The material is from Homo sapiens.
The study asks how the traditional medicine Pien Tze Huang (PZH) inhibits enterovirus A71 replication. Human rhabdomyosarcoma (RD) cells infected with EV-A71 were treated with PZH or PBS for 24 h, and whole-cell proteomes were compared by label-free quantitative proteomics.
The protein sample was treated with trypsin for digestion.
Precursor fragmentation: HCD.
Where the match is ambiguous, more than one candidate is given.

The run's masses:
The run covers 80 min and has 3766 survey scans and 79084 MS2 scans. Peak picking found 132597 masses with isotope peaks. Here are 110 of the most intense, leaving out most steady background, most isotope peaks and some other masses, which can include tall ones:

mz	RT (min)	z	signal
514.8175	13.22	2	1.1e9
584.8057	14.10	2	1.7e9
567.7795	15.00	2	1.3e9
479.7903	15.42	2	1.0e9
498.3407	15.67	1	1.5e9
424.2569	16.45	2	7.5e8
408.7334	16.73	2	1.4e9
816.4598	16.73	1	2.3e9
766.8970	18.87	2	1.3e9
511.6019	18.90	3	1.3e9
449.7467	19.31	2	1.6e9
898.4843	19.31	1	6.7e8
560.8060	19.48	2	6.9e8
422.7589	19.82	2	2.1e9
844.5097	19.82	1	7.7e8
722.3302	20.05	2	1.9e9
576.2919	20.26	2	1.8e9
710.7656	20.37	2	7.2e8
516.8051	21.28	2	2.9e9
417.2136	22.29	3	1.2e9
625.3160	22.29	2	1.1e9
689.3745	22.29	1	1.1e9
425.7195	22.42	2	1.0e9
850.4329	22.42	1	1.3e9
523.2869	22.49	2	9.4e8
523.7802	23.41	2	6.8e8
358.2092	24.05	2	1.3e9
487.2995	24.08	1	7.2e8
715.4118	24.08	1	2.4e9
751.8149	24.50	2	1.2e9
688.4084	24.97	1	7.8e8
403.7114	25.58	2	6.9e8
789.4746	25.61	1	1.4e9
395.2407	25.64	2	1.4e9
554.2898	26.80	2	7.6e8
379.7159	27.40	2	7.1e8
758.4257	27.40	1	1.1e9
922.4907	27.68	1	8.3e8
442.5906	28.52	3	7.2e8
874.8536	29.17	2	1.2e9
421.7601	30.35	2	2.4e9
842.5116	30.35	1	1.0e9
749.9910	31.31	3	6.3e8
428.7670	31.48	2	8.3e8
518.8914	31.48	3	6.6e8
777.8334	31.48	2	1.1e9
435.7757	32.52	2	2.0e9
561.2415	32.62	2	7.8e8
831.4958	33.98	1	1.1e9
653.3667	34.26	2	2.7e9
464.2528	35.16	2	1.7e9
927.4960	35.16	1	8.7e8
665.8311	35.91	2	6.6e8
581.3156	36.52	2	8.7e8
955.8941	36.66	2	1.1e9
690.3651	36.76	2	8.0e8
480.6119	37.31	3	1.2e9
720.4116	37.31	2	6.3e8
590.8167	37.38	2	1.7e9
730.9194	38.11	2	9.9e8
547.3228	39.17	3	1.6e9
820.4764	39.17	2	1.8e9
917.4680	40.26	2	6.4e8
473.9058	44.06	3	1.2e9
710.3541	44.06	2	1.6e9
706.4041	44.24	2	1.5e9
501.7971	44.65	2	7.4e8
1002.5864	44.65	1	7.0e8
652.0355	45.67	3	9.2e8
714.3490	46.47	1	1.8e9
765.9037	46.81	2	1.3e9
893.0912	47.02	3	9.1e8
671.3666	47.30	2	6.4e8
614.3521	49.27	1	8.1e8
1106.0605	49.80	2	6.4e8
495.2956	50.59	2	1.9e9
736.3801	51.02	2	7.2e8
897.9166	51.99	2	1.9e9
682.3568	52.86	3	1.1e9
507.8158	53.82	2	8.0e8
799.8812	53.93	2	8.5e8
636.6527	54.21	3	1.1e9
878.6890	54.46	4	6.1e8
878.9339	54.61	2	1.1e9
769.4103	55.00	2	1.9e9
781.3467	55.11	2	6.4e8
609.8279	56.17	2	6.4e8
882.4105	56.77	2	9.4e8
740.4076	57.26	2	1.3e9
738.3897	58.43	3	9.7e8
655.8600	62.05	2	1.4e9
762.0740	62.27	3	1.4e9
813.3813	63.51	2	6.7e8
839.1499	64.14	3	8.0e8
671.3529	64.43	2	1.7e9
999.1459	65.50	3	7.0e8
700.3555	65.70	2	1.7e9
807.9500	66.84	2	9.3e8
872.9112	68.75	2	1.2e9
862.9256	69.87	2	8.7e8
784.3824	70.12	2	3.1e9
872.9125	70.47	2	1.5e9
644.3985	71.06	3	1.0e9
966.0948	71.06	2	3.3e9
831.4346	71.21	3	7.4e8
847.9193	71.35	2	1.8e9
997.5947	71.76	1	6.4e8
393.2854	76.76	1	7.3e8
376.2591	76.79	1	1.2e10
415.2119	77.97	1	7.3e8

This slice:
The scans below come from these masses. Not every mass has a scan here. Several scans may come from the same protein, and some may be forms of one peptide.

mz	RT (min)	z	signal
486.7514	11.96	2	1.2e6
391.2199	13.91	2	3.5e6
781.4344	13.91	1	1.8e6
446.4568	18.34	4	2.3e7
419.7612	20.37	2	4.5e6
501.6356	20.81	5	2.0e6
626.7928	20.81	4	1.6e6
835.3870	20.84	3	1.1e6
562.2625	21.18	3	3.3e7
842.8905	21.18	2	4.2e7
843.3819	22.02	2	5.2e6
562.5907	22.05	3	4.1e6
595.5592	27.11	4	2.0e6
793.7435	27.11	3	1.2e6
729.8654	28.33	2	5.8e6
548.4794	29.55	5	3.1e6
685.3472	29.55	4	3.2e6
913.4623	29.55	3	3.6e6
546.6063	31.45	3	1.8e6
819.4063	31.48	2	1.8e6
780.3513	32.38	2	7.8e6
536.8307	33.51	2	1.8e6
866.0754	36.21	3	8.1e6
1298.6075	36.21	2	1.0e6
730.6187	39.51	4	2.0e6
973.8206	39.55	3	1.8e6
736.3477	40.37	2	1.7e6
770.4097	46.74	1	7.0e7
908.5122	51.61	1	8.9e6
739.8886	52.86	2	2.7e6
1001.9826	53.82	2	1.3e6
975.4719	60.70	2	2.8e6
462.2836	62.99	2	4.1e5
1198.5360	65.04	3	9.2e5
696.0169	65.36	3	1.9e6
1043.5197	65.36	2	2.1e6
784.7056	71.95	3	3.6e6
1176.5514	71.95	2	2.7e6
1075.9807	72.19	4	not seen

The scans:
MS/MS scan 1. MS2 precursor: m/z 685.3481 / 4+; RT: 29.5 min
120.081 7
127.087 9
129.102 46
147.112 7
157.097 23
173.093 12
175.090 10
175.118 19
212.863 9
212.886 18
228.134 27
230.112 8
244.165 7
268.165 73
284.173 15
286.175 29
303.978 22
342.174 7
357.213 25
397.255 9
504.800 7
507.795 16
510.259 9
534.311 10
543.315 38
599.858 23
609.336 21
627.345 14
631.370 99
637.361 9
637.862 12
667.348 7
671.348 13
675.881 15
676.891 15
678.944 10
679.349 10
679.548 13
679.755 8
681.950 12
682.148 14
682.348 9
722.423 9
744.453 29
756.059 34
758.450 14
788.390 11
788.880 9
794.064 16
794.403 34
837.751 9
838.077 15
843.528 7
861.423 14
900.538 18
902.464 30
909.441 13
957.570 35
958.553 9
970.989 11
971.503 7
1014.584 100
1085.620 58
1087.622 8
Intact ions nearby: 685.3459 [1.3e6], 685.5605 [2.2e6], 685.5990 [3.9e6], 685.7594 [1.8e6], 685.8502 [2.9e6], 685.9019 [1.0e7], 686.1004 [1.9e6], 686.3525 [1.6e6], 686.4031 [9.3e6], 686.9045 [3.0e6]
ID: GVAMNPVEHPFGGGN(deam)HQHIGKPSTIR, strong
Source protein: Large ribosomal subunit protein uL2 (RPL8, P62917)
Ions assigned:
120.081: imm F
129.102: a2
157.097: b2
175.118: y1
228.134: b3
504.800: y9²⁺
637.361: y11²⁺
637.862: y11²⁺ isotope
756.059: y21³⁺
758.450: y7
794.064: y22³⁺
794.403: y22³⁺ isotope
837.751: y23³⁺
861.423: y24³⁺
902.464: y17²⁺
970.989: y18²⁺

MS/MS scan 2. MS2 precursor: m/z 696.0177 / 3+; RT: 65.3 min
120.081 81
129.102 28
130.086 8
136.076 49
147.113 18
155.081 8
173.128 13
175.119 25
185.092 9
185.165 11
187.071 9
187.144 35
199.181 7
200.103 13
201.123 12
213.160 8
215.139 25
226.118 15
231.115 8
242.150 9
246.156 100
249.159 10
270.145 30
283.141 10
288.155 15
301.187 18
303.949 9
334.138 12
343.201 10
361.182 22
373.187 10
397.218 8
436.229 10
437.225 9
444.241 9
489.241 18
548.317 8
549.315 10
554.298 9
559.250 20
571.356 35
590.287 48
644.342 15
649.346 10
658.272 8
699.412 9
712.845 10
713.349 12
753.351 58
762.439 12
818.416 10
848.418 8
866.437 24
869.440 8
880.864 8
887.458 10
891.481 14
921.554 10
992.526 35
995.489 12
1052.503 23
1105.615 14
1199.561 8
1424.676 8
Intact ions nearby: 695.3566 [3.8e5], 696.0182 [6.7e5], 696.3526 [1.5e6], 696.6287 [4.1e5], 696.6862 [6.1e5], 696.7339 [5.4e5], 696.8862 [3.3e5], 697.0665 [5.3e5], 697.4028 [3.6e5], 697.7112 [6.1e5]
ID: TLQATFPGAFGELYTQN(deam)AR, very strong
Source protein: Glypican-1 (GPC1, P35052)
Ions assigned:
120.081: imm F
136.076: imm Y
155.081: PG internal
175.119: y1
187.071: GE internal
187.144: a2
200.103: QA internal
215.139: b2
226.118: PGA internal
242.150: LQ internal
246.156: y2
334.138: FGE internal
343.201: b3
361.182: y3
373.187: FPGA internal
489.241: y4
559.250: PGAFGE internal
590.287: y5
644.342: b6-H2O
712.845: y13²⁺
713.349: y13²⁺ isotope
753.351: y6
848.418: y7-H2O
866.437: y7
869.440: b9-H2O
887.458: b9
995.489: y8
1052.503: y9
1199.561: y10
1424.676: y13

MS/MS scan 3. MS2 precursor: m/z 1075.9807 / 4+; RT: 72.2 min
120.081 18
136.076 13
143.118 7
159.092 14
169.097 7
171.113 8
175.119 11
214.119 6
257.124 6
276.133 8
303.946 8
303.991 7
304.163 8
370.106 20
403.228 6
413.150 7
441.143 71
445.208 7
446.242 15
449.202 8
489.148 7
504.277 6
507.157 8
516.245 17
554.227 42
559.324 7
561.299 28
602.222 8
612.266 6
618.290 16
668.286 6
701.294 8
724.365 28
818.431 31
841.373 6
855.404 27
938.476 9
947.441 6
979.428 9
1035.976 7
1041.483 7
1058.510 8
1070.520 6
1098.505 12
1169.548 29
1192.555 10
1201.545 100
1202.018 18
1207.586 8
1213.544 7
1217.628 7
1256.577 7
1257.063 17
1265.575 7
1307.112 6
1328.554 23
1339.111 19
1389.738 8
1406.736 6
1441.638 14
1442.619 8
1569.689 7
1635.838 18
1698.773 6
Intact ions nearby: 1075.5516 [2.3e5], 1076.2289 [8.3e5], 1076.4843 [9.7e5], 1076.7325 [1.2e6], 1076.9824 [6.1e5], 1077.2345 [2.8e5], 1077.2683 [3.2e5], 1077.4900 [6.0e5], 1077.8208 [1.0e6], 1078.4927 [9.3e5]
ID: AVYDYSAADEDEVSFQDGDTIVNVQQIDDGWMYGTVER, strong
Source protein: LIM and SH3 domain protein 1 (LASP1, Q14847)
Ions assigned:
120.081: imm F
136.076: imm Y
143.118: a2
159.092: imm W
171.113: b2
175.119: y1
304.163: y2
403.228: y3
449.202: b4
489.148: DEDE internal
504.277: y4
561.299: y5
612.266: b5
724.365: y6
841.373: b8
855.404: y7
1041.483: y8
1098.505: y9
1213.544: y10
1328.554: y11
1441.638: y12
1569.689: y13

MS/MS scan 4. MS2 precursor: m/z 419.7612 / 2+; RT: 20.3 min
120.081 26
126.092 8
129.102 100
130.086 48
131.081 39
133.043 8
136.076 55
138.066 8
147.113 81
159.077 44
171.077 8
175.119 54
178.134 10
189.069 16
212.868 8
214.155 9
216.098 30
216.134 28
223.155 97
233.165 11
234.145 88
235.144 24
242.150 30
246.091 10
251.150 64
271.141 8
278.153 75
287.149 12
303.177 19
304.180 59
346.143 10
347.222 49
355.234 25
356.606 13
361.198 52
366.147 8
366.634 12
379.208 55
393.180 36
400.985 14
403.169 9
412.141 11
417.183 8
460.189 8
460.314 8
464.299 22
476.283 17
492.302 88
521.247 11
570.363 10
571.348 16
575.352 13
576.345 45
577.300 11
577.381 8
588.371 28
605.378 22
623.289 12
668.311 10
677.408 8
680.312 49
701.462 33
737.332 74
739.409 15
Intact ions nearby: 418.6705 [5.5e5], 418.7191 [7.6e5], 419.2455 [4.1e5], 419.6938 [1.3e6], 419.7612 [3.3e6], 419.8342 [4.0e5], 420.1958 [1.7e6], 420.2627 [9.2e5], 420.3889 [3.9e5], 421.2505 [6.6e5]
ID: HLQILSK, moderate; LHQLSLK, very weak
Ions assigned for the first candidate:
129.102: y1-H2O
130.086: y1-NH3
147.113: y1
214.155: LQ-CO internal
216.134: y2-H2O
223.155: a2
234.145: y2
242.150: LQ internal
251.150: b2
355.234: LQI internal
361.198: b3-H2O
379.208: b3
460.314: y4
570.363: y5-H2O
571.348: y5-NH3
577.381: a5
588.371: y5
605.378: b5
701.462: y6

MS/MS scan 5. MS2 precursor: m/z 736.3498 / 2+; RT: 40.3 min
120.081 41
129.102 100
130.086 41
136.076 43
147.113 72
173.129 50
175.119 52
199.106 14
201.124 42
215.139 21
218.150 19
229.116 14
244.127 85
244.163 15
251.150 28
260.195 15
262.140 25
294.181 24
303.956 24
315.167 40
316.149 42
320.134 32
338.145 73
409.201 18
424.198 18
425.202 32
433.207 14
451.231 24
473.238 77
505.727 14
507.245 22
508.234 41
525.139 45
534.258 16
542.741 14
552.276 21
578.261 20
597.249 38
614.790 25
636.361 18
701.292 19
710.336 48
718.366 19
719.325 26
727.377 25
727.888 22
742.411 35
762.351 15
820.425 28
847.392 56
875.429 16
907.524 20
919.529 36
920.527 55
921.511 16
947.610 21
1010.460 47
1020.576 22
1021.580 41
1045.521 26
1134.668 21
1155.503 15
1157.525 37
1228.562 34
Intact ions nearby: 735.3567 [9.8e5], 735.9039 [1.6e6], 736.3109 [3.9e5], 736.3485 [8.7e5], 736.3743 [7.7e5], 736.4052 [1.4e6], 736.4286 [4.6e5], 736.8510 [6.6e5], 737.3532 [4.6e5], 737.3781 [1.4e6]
ID: SGVAFYHLGDYDK, very strong
Source protein: Tetratricopeptide repeat protein 9A (TTC9, Q92623)
Ions assigned:
120.081: imm F
129.102: y1-H2O
130.086: y1-NH3
136.076: imm Y
147.113: y1
244.127: b3
262.140: y2
315.167: b4
424.198: y7²⁺
425.202: y3
505.727: y8²⁺
597.249: y5
614.790: y10²⁺
710.336: y6
762.351: b7
847.392: y7
875.429: b8
1010.460: y8
1157.525: y9
1228.562: y10
Likely interfering peptide: EAHLTPYSLQAIK, charge 2, m/z 735.91; its peaks: y2 260.195, b3 338.145, b4 451.231, b5 552.276, y9 1020.576

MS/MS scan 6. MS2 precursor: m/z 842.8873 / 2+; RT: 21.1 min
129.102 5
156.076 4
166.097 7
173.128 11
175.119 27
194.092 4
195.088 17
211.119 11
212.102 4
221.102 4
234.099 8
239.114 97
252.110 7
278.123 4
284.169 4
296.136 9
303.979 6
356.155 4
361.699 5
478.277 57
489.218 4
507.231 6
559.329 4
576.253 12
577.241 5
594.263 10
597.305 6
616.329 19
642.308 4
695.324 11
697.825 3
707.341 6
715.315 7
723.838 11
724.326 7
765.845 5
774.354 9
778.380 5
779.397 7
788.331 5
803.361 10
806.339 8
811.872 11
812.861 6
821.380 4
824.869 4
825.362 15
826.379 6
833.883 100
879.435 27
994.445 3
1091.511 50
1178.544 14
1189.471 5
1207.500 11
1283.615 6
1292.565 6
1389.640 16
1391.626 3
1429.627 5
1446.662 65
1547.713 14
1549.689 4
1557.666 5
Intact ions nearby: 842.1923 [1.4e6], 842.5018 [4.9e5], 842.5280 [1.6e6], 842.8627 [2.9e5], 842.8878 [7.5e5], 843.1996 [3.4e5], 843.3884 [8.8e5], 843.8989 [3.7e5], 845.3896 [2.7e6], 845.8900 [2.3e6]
ID: HTGPNSPDTANDGFVR, very strong
Source protein: Heterogeneous nuclear ribonucleoprotein H (HNRNPH1, P31943) (or a close relative)
Ions assigned:
175.119: y1
211.119: a2
212.102: PN internal
221.102: b2-H2O
239.114: b2
278.123: b3-H2O
296.136: b3
356.155: GPNS internal
478.277: y4
489.218: b5-H2O
507.231: b5
576.253: b6-H2O
577.241: b6-NH3
594.263: b6
695.324: y13²⁺
707.341: y6
715.315: y14-NH3²⁺
723.838: y14²⁺
765.845: y15-NH3²⁺
774.354: y15²⁺
778.380: y7
788.331: b8-H2O
806.339: b8
833.883: prec-H2O²⁺
879.435: y8
1091.511: y10
1178.544: y11
1189.471: b12-H2O
1207.500: b12
1389.640: y13
1429.627: y14-NH3
1446.662: y14
1547.713: y15

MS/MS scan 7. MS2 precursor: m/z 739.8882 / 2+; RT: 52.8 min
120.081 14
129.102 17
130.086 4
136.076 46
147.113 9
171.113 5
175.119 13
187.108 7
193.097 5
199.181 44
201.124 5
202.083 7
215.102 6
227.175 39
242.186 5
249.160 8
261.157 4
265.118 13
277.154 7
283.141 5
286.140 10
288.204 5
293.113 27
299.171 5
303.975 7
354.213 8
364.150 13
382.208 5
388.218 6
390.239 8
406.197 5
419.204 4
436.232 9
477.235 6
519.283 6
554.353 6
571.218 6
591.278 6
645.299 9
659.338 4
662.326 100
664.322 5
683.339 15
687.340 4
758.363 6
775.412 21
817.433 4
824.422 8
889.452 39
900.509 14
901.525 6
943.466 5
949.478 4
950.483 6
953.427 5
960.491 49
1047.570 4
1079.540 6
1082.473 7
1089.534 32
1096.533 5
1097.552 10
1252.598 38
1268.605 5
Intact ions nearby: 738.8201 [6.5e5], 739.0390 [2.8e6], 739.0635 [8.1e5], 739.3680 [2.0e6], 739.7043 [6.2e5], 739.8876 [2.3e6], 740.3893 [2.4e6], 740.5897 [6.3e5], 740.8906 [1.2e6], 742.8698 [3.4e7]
ID: LLYEANLPENFR, very strong
Source protein: Stromal membrane-associated protein 1 (SMAP1, Q8IYB5)
Ions assigned:
120.081: imm F
136.076: imm Y
175.119: y1
199.181: a2
227.175: b2
249.160: LY-CO internal
265.118: YE-CO internal
277.154: LY internal
293.113: YE internal
299.171: ANL internal
364.150: YEA internal
390.239: b3
406.197: LYE internal
419.204: y3-NH3
436.232: y3
477.235: LYEA internal
519.283: b4
645.299: y5-NH3
662.326: y5
683.339: y11²⁺
687.340: b6-NH3
775.412: y6
889.452: y7
943.466: y8-NH3
960.491: y8
1089.534: y9
1252.598: y10

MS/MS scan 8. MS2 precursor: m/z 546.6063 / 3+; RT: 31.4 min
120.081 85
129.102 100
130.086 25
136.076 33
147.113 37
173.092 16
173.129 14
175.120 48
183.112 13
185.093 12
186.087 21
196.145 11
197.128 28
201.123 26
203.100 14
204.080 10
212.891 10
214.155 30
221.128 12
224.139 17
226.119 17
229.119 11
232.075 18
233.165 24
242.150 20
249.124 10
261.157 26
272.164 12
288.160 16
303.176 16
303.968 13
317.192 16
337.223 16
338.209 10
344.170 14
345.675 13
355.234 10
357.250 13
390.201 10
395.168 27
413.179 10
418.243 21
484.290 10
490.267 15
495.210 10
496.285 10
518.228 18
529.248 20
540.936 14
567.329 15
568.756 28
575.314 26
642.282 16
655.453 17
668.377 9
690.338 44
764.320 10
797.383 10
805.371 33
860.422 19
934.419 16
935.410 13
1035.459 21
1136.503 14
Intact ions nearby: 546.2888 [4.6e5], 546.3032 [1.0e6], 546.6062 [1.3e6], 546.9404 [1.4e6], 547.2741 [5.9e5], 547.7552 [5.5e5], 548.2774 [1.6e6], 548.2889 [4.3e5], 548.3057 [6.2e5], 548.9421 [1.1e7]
ID: QLIFTTEDN(deam)GKENK, very strong
Source protein: Translin-associated protein X (TSNAX, Q99598)
Ions assigned:
120.081: imm F
129.102: y1-H2O
130.086: y1-NH3
147.113: y1
185.093: TT-H2O internal
203.100: TT internal
214.155: a2
221.128: FT-CO internal
224.139: b2-H2O
242.150: b2
249.124: FT internal
261.157: y2
288.160: y5²⁺
337.223: b3-H2O
338.209: b3-NH3
345.675: y6²⁺
355.234: b3
390.201: y3
484.290: b4-H2O
518.228: y9²⁺
540.936: prec-NH3³⁺
568.756: y10²⁺
575.314: y5
642.282: y11²⁺
690.338: y6
805.371: y7
934.419: y8
1035.459: y9
1136.503: y10

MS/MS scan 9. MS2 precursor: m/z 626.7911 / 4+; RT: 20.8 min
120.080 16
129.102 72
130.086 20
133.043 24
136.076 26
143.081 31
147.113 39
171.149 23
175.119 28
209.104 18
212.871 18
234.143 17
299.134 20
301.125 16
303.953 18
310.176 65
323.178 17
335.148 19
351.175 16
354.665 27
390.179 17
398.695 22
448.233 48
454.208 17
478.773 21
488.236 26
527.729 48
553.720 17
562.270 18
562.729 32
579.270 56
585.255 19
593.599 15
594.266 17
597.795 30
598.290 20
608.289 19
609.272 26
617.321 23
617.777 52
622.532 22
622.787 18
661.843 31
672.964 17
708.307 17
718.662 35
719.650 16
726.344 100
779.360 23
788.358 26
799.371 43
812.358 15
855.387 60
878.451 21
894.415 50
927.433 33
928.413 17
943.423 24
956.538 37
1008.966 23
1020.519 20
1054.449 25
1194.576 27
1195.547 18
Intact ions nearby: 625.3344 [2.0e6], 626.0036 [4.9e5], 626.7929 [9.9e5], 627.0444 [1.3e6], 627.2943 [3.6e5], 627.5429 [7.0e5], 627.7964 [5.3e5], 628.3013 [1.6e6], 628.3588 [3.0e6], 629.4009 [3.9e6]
ID: AAAHHYGAQC(cam)DKPNKEFMLC(cam)R, very strong
Source protein: NADH dehydrogenase [ubiquinone] 1 alpha subcomplex subunit 8 (NDUFA8, P51970)
Ions assigned:
120.080: imm F
133.043: imm C(cam)
136.076: imm Y
143.081: b2
175.119: y1
209.104: AH internal
335.148: y2
351.175: b4
354.665: b7²⁺
390.179: b8²⁺
448.233: y3
454.208: b9²⁺
488.236: b5
579.270: y4
593.599: b16³⁺
597.795: y9²⁺
622.532: prec-NH3⁴⁺
622.787: prec-NH3⁴⁺ isotope
661.843: y10²⁺
672.964: y16³⁺
708.307: b7
718.662: y17³⁺
726.344: y5
779.360: b8
799.371: y12²⁺
855.387: y6
927.433: y15²⁺
1008.966: y16²⁺
1194.576: y9

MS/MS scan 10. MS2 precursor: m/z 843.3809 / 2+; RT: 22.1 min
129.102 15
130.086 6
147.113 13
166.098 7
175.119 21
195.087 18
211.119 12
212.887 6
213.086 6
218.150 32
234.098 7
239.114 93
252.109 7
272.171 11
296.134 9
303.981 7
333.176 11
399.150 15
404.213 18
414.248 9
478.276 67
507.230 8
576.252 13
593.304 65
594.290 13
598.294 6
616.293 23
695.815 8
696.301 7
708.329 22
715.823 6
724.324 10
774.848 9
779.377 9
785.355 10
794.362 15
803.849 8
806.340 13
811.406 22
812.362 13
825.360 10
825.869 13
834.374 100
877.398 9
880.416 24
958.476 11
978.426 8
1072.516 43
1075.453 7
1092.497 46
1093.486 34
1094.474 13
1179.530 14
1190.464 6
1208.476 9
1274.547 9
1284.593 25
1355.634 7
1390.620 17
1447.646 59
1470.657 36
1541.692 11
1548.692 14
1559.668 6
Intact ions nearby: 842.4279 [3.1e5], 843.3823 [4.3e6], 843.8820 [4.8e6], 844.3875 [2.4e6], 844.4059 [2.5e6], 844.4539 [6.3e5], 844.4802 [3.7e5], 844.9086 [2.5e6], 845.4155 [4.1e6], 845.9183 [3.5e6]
Relative to scan 6, the neutral mass is about 0.99 Da heavier. Recurring here: that scan's b2, b3, b5, b8, y1 and y4. Moved by the same mass: scan 6's b12 to 1208.476, y6 to 708.329, y8 to 880.416, y10 to 1092.497, y11 to 1179.530.
ID: HTGPNSPDTAN(deam)DGFVR, very strong
Source protein: Heterogeneous nuclear ribonucleoprotein H (HNRNPH1, P31943) (or a close relative)
Ions assigned:
175.119: y1
211.119: a2
213.086: PD internal
239.114: b2
296.134: b3
478.276: y4
507.230: b5
576.252: b6-H2O
593.304: y5
695.815: y13²⁺
708.329: y6
724.324: y14²⁺
774.848: y15²⁺
806.340: b8
834.374: prec-H2O²⁺
880.416: y8
978.426: b10
1092.497: y10
1179.530: y11
1190.464: b12-H2O
1208.476: b12
1390.620: y13
1447.646: y14
1548.692: y15

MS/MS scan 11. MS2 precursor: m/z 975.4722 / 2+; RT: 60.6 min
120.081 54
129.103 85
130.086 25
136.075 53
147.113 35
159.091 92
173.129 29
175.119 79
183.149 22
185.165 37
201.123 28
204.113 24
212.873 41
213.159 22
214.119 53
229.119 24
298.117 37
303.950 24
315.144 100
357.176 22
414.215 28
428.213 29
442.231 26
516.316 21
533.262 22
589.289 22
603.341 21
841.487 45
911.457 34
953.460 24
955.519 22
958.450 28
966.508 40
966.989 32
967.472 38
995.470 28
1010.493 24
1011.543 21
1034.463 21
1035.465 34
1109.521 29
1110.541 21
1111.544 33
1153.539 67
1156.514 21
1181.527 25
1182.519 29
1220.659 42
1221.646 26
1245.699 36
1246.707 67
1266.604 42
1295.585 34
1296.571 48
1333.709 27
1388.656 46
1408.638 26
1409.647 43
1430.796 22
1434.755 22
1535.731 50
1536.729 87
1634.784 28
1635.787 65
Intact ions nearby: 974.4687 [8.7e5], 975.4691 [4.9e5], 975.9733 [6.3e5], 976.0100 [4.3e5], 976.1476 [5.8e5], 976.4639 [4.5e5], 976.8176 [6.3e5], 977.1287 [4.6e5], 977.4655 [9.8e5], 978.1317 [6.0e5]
ID: VNVDIIN(deam)FGEEEVNTEK, weak; VNVDIINFGEEEVN(deam)TEK, very weak
Too few site-determining ions to place the modification firmly.
Source protein: 26S proteasome non-ATPase regulatory subunit 4 (PSMD4, P55036) (or a close relative), if the peptide is right
Ions assigned for the first candidate:
120.081: imm F
129.103: y1-H2O
130.086: y1-NH3
147.113: y1
214.119: b2
428.213: b4
1034.463: y9
1181.527: y10
1296.571: y11
1409.647: y12

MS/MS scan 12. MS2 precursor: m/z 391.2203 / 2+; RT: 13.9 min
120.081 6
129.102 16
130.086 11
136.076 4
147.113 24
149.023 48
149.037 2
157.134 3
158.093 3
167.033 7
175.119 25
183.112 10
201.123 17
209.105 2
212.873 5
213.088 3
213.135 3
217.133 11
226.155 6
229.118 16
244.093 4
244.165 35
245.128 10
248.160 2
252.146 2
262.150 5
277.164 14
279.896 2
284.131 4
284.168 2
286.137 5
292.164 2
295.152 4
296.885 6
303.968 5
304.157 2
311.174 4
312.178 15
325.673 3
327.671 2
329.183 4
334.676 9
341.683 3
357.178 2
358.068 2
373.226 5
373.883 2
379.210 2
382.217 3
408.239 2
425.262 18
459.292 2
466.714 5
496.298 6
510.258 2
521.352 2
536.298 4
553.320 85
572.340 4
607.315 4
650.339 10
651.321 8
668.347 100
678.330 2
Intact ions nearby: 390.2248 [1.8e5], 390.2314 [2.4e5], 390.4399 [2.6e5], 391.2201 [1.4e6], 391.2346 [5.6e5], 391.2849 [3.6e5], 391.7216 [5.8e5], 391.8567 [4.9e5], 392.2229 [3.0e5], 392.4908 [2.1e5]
ID: IDGALHR, very strong
Source protein: tRNA methyltransferase 10 homolog C (TRMT10C, Q7L0Y3)
Ions assigned:
158.093: y1-NH3
175.119: y1
201.123: a2
229.118: b2
244.093: DGA internal
277.164: y5²⁺
286.137: b3
295.152: y2-NH3
312.178: y2
325.673: y6-H2O²⁺
329.183: a4
334.676: y6²⁺
357.178: b4
379.210: GALH internal
382.217: prec-H2O²⁺
408.239: y3-NH3
425.262: y3
496.298: y4
536.298: y5-NH3
553.320: y5
607.315: b6
650.339: y6-H2O
651.321: y6-NH3
668.347: y6

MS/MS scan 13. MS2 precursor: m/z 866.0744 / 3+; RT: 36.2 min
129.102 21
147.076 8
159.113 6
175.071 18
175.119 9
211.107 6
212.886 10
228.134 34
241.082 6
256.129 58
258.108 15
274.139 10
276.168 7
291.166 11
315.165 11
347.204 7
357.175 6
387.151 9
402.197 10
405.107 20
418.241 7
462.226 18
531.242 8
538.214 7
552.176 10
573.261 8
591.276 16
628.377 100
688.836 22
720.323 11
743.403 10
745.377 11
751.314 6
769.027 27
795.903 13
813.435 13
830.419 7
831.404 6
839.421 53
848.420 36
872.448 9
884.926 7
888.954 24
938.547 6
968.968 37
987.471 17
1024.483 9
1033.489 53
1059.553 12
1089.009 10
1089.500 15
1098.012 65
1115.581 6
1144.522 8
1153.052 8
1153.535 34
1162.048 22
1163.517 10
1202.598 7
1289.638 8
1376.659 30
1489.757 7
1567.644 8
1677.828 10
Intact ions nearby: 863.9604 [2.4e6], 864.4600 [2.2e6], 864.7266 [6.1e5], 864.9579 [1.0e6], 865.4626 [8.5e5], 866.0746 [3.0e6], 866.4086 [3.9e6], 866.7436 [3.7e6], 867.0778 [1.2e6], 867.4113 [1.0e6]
ID: SSVQEEC(cam)VSTISSSKDEDPLAATR, very strong
Source protein: tRNA methyltransferase 10 homolog C (TRMT10C, Q7L0Y3)
Ions assigned:
147.076: a2
175.071: b2
175.119: y1
228.134: VQ internal
256.129: b3-H2O
258.108: QE internal
274.139: b3
276.168: y2
315.165: SVQ internal
347.204: y3
357.175: VQE internal
387.151: QEE internal
402.197: b4
418.241: y4
531.242: b5
628.377: y6
688.836: y13²⁺
743.403: y7
745.377: y14²⁺
795.903: y15²⁺
830.419: y16-H2O²⁺
839.421: y16²⁺
872.448: y8
888.954: y17²⁺
968.968: y18²⁺
987.471: y9
1024.483: y19-H2O²⁺
1033.489: y19²⁺
1089.009: y20-H2O²⁺
1089.500: y20-NH3²⁺
1098.012: y20²⁺
1115.581: y10
1153.535: y21-NH3²⁺
1162.048: y21²⁺
1202.598: y11
1289.638: y12
1376.659: y13
1489.757: y14
1677.828: y16

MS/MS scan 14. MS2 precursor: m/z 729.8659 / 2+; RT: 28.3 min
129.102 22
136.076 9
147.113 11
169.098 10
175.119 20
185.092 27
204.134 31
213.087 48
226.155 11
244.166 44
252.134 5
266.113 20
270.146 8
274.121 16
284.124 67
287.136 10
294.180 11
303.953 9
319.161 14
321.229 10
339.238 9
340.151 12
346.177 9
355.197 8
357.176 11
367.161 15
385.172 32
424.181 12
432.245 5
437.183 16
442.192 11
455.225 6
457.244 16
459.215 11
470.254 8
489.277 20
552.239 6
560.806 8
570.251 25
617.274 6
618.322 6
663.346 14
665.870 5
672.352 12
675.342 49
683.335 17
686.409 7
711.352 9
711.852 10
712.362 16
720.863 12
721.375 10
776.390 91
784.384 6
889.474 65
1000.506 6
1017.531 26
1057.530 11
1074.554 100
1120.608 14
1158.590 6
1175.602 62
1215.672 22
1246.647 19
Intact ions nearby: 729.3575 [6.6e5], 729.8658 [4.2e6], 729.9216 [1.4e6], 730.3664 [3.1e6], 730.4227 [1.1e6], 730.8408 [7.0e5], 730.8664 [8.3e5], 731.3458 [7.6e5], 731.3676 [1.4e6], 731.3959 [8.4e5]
ID: VGEAIANENWDLK, weak
Source protein: Alpha-catulin (CTNNAL1, Q9UBT7), if the peptide is right
Ions assigned:
129.102: a2
147.113: y1
357.176: b4
470.254: b5
675.342: y5
720.863: prec-H2O²⁺
784.384: b8

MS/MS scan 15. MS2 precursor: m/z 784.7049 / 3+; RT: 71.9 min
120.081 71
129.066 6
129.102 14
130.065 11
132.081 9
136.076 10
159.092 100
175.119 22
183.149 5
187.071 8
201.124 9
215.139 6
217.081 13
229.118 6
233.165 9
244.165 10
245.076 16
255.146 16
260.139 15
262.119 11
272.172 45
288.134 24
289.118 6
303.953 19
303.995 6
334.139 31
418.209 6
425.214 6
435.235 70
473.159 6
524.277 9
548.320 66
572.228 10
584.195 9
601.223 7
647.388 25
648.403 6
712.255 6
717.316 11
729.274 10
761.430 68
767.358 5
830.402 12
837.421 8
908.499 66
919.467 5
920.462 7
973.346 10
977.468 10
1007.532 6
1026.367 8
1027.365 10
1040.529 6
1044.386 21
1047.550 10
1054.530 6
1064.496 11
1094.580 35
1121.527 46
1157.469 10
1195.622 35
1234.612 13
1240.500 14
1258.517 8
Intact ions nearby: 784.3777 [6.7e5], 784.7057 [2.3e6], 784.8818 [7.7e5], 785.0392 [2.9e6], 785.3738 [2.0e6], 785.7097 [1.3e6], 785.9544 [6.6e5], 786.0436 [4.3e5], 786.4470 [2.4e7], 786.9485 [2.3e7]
ID: DEGGNQQDEAITWFNVIYPR, very strong
Source protein: Bifunctional arginine demethylase and lysyl-hydroxylase JMJD6 (JMJD6, Q6NYC1)
Ions assigned:
120.081: imm F
136.076: imm Y
159.092: imm W
175.119: y1
215.139: IT internal
217.081: a2
245.076: b2
255.146: y2-NH3
260.139: TW-CO internal
262.119: FN internal
272.172: y2
288.134: TW internal
418.209: y3-NH3
435.235: y3
473.159: b5
548.320: y4
584.195: b6-NH3
601.223: b6
647.388: y5
712.255: b7-NH3
729.274: b7
761.430: y6
908.499: y7
973.346: b9
1026.367: b10-H2O
1027.365: b10-NH3
1044.386: b10
1094.580: y8
1157.469: b11
1195.622: y9
1240.500: b12-H2O
1258.517: b12
Likely interfering peptide: DAFLGSFLYEYSR, charge 2, m/z 784.38; its peaks: b2 187.071, b3 334.139, y3 425.214, y5 717.316, y6 830.402, y7 977.468, y9 1121.527, y10 1234.612

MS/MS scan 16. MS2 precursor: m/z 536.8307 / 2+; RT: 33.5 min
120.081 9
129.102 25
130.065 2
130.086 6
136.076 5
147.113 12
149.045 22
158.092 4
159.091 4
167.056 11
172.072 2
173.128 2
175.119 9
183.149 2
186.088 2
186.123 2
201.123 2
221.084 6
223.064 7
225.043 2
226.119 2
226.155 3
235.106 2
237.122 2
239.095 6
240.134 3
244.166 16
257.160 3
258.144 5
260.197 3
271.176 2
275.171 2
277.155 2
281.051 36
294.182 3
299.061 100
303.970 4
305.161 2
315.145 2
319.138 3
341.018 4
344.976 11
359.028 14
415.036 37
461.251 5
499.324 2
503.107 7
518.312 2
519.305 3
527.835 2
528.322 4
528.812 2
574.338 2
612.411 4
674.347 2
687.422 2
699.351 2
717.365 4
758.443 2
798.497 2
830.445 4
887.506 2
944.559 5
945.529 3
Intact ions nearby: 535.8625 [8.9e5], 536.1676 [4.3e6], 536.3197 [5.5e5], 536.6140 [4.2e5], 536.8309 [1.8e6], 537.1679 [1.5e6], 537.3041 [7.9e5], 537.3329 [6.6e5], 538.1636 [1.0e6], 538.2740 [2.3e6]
ID: KGTVLIWQK, strong
Source protein: Probable tRNA(His) guanylyltransferase (THG1L, Q9NWX6)
Ions assigned:
129.102: y1-H2O
130.086: y1-NH3
147.113: y1
159.091: imm W
186.123: b2
257.160: y2-H2O
258.144: y2-NH3
275.171: y2
461.251: y3
499.324: b5
528.322: prec-NH3²⁺
574.338: y4
612.411: b6
687.422: y5
798.497: b7
944.559: y8

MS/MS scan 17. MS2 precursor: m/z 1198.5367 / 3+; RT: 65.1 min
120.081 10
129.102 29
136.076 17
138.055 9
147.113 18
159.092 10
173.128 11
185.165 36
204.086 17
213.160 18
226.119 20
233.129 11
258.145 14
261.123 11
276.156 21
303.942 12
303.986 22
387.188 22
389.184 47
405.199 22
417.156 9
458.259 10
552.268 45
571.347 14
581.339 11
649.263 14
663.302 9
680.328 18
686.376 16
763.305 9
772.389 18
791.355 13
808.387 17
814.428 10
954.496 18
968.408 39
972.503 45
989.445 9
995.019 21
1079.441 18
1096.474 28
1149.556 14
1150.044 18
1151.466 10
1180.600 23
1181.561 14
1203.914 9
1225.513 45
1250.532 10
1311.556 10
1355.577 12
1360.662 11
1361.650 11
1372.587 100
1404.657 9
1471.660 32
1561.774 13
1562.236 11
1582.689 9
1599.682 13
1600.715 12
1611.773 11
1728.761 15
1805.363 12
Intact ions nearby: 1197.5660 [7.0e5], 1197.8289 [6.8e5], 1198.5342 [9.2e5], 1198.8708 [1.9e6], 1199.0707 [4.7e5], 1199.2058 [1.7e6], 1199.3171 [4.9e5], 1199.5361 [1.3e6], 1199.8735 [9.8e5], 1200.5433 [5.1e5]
ID: SLKELDQGTPQYMENMEQVFEQC(cam)QQFEEK, very strong
Source protein: Protein kinase C and casein kinase substrate in neurons protein 2 (PACSIN2, Q9UNF0)
Ions assigned:
120.081: imm F
129.102: y1-H2O
136.076: imm Y
147.113: y1
173.128: a2
226.119: PQ internal
258.145: y2-H2O
276.156: y2
387.188: y3-H2O
389.184: PQY internal
405.199: y3
417.156: QC(cam)Q internal
458.259: b4
552.268: y4
571.347: b5
649.263: PQYME internal
663.302: y5-NH3
680.328: y5
686.376: b6
763.305: PQYMEN internal
791.355: y6-NH3
808.387: y6
814.428: b7
954.496: b9-H2O
968.408: y7
972.503: b9
989.445: b17-NH3²⁺
1079.441: y8-NH3
1096.474: y8
1180.600: b11-NH3
1225.513: y9
1311.556: y20²⁺
1360.662: b12
1372.587: y10
1471.660: y11
1582.689: y12-NH3
1728.761: y13

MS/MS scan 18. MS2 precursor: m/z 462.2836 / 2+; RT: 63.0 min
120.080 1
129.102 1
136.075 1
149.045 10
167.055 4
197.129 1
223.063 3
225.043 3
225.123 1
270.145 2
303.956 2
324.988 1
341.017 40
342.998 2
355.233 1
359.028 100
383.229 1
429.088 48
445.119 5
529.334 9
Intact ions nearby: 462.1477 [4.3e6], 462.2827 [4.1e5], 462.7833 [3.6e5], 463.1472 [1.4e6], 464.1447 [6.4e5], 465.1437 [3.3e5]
ID: (pyro)-QLGLPTALK, strong
Source protein: mRNA turnover protein 4 homolog (MRTO4, Q9UKD2)
Ions assigned:
129.102: y1-H2O
197.129: a2
225.123: b2
529.334: y5

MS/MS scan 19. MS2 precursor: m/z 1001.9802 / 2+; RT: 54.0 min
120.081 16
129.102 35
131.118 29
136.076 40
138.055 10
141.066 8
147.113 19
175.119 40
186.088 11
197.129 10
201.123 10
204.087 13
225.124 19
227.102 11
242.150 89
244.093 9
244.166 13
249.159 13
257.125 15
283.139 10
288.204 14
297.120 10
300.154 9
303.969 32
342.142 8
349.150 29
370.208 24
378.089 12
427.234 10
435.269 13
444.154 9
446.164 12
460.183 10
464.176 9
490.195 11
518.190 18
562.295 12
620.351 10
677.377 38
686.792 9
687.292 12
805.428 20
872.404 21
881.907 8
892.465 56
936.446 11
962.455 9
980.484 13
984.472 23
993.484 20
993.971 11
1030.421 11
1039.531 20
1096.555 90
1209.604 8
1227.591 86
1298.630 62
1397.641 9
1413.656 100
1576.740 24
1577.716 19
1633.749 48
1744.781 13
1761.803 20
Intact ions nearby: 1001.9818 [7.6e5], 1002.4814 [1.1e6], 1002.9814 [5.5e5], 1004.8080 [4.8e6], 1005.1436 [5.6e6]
ID: LQQGYN(deam)AMGFSQGGQFLR, very strong
Source protein: Palmitoyl-protein thioesterase 1 (PPT1, P50897)
Ions assigned:
120.081: imm F
136.076: imm Y
175.119: y1
186.088: QG internal
225.124: b2-NH3
242.150: b2
257.125: QQ internal
288.204: y2
349.150: QGY internal
370.208: b3
427.234: b4
435.269: y3
464.176: QGYN(deam) internal
620.351: y5
677.377: y6
805.428: y7
872.404: y16-H2O²⁺
892.465: y8
1039.531: y9
1096.555: y10
1227.591: y11
1298.630: y12
1413.656: y13
1576.740: y14
1633.749: y15
1744.781: y16-NH3
1761.803: y16

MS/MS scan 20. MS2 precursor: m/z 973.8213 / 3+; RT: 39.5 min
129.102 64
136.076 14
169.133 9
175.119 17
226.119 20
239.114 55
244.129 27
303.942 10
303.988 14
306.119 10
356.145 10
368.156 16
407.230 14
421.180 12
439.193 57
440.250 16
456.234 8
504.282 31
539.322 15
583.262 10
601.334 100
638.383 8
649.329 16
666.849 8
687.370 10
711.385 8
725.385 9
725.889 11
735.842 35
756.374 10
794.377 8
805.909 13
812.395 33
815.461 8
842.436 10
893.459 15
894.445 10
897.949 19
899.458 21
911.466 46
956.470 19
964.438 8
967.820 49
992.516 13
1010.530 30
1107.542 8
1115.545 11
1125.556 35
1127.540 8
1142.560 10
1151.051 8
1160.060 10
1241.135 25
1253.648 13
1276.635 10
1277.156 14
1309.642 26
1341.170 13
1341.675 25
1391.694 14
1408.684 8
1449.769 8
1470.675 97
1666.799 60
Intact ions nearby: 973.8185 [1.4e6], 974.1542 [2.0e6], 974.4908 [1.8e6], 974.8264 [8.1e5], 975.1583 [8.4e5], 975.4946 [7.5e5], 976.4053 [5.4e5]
ID: HTEAPLYVVDKPVPEESEGPGSPPPYK, very strong
Source protein: Inactive tyrosine-protein kinase 7 (PTK7, Q13308)
Ions assigned:
129.102: y1-H2O
136.076: imm Y
239.114: b2
244.129: y4-NH3²⁺
356.145: PEE internal
368.156: b3
407.230: y3
421.180: b4-H2O
439.193: b4
440.250: VDKP internal
456.234: b8²⁺
504.282: y4
601.334: y5
649.329: b6
666.849: b12-H2O²⁺
687.370: PLYVVD internal
725.385: b13²⁺
725.889: b13²⁺ isotope
735.842: y14²⁺
794.377: b7-H2O
812.395: b7
842.436: y8
893.459: b8-H2O
894.445: b16-NH3²⁺
897.949: y17²⁺
899.458: y9
911.466: b8
967.820: prec-H2O³⁺
992.516: b9-H2O
1010.530: b9
1107.542: b10-H2O
1115.545: y11
1125.556: b10
1127.540: y21-NH3²⁺
1151.051: b22-H2O²⁺
1160.060: b22²⁺
1241.135: y23²⁺
1253.648: b11
1341.170: y25²⁺
1341.675: y25²⁺ isotope
1391.694: y26²⁺
1449.769: b13
1470.675: y14
1666.799: y16

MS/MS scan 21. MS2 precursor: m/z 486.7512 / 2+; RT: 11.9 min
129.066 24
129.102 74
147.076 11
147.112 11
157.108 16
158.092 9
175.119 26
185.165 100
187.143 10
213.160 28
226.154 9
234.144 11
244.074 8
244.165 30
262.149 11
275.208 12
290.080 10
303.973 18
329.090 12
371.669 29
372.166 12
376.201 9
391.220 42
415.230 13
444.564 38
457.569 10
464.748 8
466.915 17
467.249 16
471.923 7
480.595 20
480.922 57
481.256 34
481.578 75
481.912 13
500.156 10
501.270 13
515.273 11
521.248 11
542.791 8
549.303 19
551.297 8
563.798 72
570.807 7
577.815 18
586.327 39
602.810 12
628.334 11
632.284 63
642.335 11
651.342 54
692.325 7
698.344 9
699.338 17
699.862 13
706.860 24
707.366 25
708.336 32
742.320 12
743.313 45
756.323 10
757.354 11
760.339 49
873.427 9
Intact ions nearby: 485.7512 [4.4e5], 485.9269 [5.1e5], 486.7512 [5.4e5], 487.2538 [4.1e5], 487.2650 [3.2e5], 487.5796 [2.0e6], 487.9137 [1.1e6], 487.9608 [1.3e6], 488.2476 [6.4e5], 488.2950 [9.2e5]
ID: VIQGC(cam)GNPK, very strong
Source protein: Glypican-1 (GPC1, P35052)
Ions assigned:
129.102: y1-H2O
147.112: y1
185.165: a2
213.160: b2
226.154: y2-H2O
244.165: y2
372.166: y7-NH3²⁺
415.230: y4
632.284: y6
743.313: y7-NH3
760.339: y7
873.427: y8

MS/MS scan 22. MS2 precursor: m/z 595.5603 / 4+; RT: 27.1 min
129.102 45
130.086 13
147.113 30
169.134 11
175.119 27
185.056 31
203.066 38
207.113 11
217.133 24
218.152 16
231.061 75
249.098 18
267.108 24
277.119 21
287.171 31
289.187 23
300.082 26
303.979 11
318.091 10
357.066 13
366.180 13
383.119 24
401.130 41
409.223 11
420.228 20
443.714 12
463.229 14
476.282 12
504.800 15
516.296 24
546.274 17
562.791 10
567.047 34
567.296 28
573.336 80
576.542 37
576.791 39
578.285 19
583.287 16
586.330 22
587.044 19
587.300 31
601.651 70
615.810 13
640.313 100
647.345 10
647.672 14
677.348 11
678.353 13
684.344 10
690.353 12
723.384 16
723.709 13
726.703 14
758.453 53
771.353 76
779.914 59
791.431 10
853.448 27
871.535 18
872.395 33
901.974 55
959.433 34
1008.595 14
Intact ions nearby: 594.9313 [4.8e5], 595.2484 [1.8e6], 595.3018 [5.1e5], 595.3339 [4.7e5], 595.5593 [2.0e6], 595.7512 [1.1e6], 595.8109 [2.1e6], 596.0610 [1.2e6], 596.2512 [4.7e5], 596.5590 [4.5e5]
Compared with scan 1, the neutral mass is about 359.15 Da lighter. The peaks in common include that scan's y1, y7 and y9²⁺.
ID: NPVEHPFGGGNHQHIGKPSTIR, very strong
Source protein: Large ribosomal subunit protein uL2 (RPL8, P62917)
Ions assigned:
175.119: y1
287.171: y5²⁺
366.180: VEH internal
463.229: PVEH internal
476.282: y4
504.800: y9²⁺
567.047: y21⁴⁺
567.296: y21⁴⁺ isotope
573.336: y5
601.651: y17³⁺
647.345: y18³⁺
690.353: y19³⁺
758.453: y7
779.914: y15²⁺
853.448: y16²⁺
871.535: y8
901.974: y17²⁺
1008.595: y9

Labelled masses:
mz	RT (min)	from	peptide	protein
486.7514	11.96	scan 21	VIQGC(cam)GNPK	GPC1
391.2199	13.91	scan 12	IDGALHR	TRMT10C
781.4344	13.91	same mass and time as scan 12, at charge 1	IDGALHR	TRMT10C
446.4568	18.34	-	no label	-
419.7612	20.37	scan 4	HLQILSK (uncertain)	-
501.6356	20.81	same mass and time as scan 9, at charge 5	AAAHHYGAQC(cam)DKPNKEFMLC(cam)R	NDUFA8
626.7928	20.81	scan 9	AAAHHYGAQC(cam)DKPNKEFMLC(cam)R	NDUFA8
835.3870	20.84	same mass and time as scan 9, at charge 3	AAAHHYGAQC(cam)DKPNKEFMLC(cam)R	NDUFA8
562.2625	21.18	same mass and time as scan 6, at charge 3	HTGPNSPDTANDGFVR	HNRNPH1 (or a close relative)
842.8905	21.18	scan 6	HTGPNSPDTANDGFVR	HNRNPH1 (or a close relative)
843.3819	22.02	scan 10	HTGPNSPDTAN(deam)DGFVR	HNRNPH1 (or a close relative)
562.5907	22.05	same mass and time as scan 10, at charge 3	HTGPNSPDTAN(deam)DGFVR	HNRNPH1 (or a close relative)
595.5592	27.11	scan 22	NPVEHPFGGGNHQHIGKPSTIR	RPL8
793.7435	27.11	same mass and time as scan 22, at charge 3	NPVEHPFGGGNHQHIGKPSTIR	RPL8
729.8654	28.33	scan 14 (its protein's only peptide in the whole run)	VGEAIANENWDLK (uncertain)	CTNNAL1, if the peptide is right (rests on one peptide)
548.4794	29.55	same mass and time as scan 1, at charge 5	GVAMNPVEHPFGGGN(deam)HQHIGKPSTIR	RPL8
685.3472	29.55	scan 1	GVAMNPVEHPFGGGN(deam)HQHIGKPSTIR	RPL8
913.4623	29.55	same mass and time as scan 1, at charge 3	GVAMNPVEHPFGGGN(deam)HQHIGKPSTIR	RPL8
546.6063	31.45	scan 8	QLIFTTEDN(deam)GKENK	TSNAX
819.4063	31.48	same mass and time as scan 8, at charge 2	QLIFTTEDN(deam)GKENK	TSNAX
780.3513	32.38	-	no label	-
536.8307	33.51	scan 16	KGTVLIWQK	THG1L
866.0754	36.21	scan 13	SSVQEEC(cam)VSTISSSKDEDPLAATR	TRMT10C
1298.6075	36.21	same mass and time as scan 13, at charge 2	SSVQEEC(cam)VSTISSSKDEDPLAATR	TRMT10C
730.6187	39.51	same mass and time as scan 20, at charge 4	HTEAPLYVVDKPVPEESEGPGSPPPYK	PTK7
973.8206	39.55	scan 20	HTEAPLYVVDKPVPEESEGPGSPPPYK	PTK7
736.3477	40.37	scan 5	SGVAFYHLGDYDK	TTC9
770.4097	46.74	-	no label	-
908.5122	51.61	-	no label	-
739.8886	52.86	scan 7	LLYEANLPENFR	SMAP1
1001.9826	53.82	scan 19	LQQGYN(deam)AMGFSQGGQFLR	PPT1
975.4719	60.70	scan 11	VNVDIIN(deam)FGEEEVNTEK (uncertain)	PSMD4 (or a close relative), if the peptide is right
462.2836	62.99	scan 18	(pyro)-QLGLPTALK	MRTO4
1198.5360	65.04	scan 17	SLKELDQGTPQYMENMEQVFEQC(cam)QQFEEK	PACSIN2
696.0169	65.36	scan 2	TLQATFPGAFGELYTQN(deam)AR	GPC1
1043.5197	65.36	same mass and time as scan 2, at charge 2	TLQATFPGAFGELYTQN(deam)AR	GPC1
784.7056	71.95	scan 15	DEGGNQQDEAITWFNVIYPR	JMJD6
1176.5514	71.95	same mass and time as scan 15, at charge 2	DEGGNQQDEAITWFNVIYPR	JMJD6
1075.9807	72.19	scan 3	AVYDYSAADEDEVSFQDGDTIVNVQQIDDGWMYGTVER	LASP1

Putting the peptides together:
- Scans 1 and 22: 2 peptides of Large ribosomal subunit protein uL2 (RPL8, P62917). These scans cover residues 201-226 of its 257 residues.
- Scans 2 and 21: 2 peptides of Glypican-1 (GPC1, P35052). These scans cover residues 121-139 and 339-347 of its 558 residues.
- Scans 12 and 13: 2 peptides of tRNA methyltransferase 10 homolog C (TRMT10C, Q7L0Y3). These scans cover residues 72-95 and 250-256 of its 403 residues.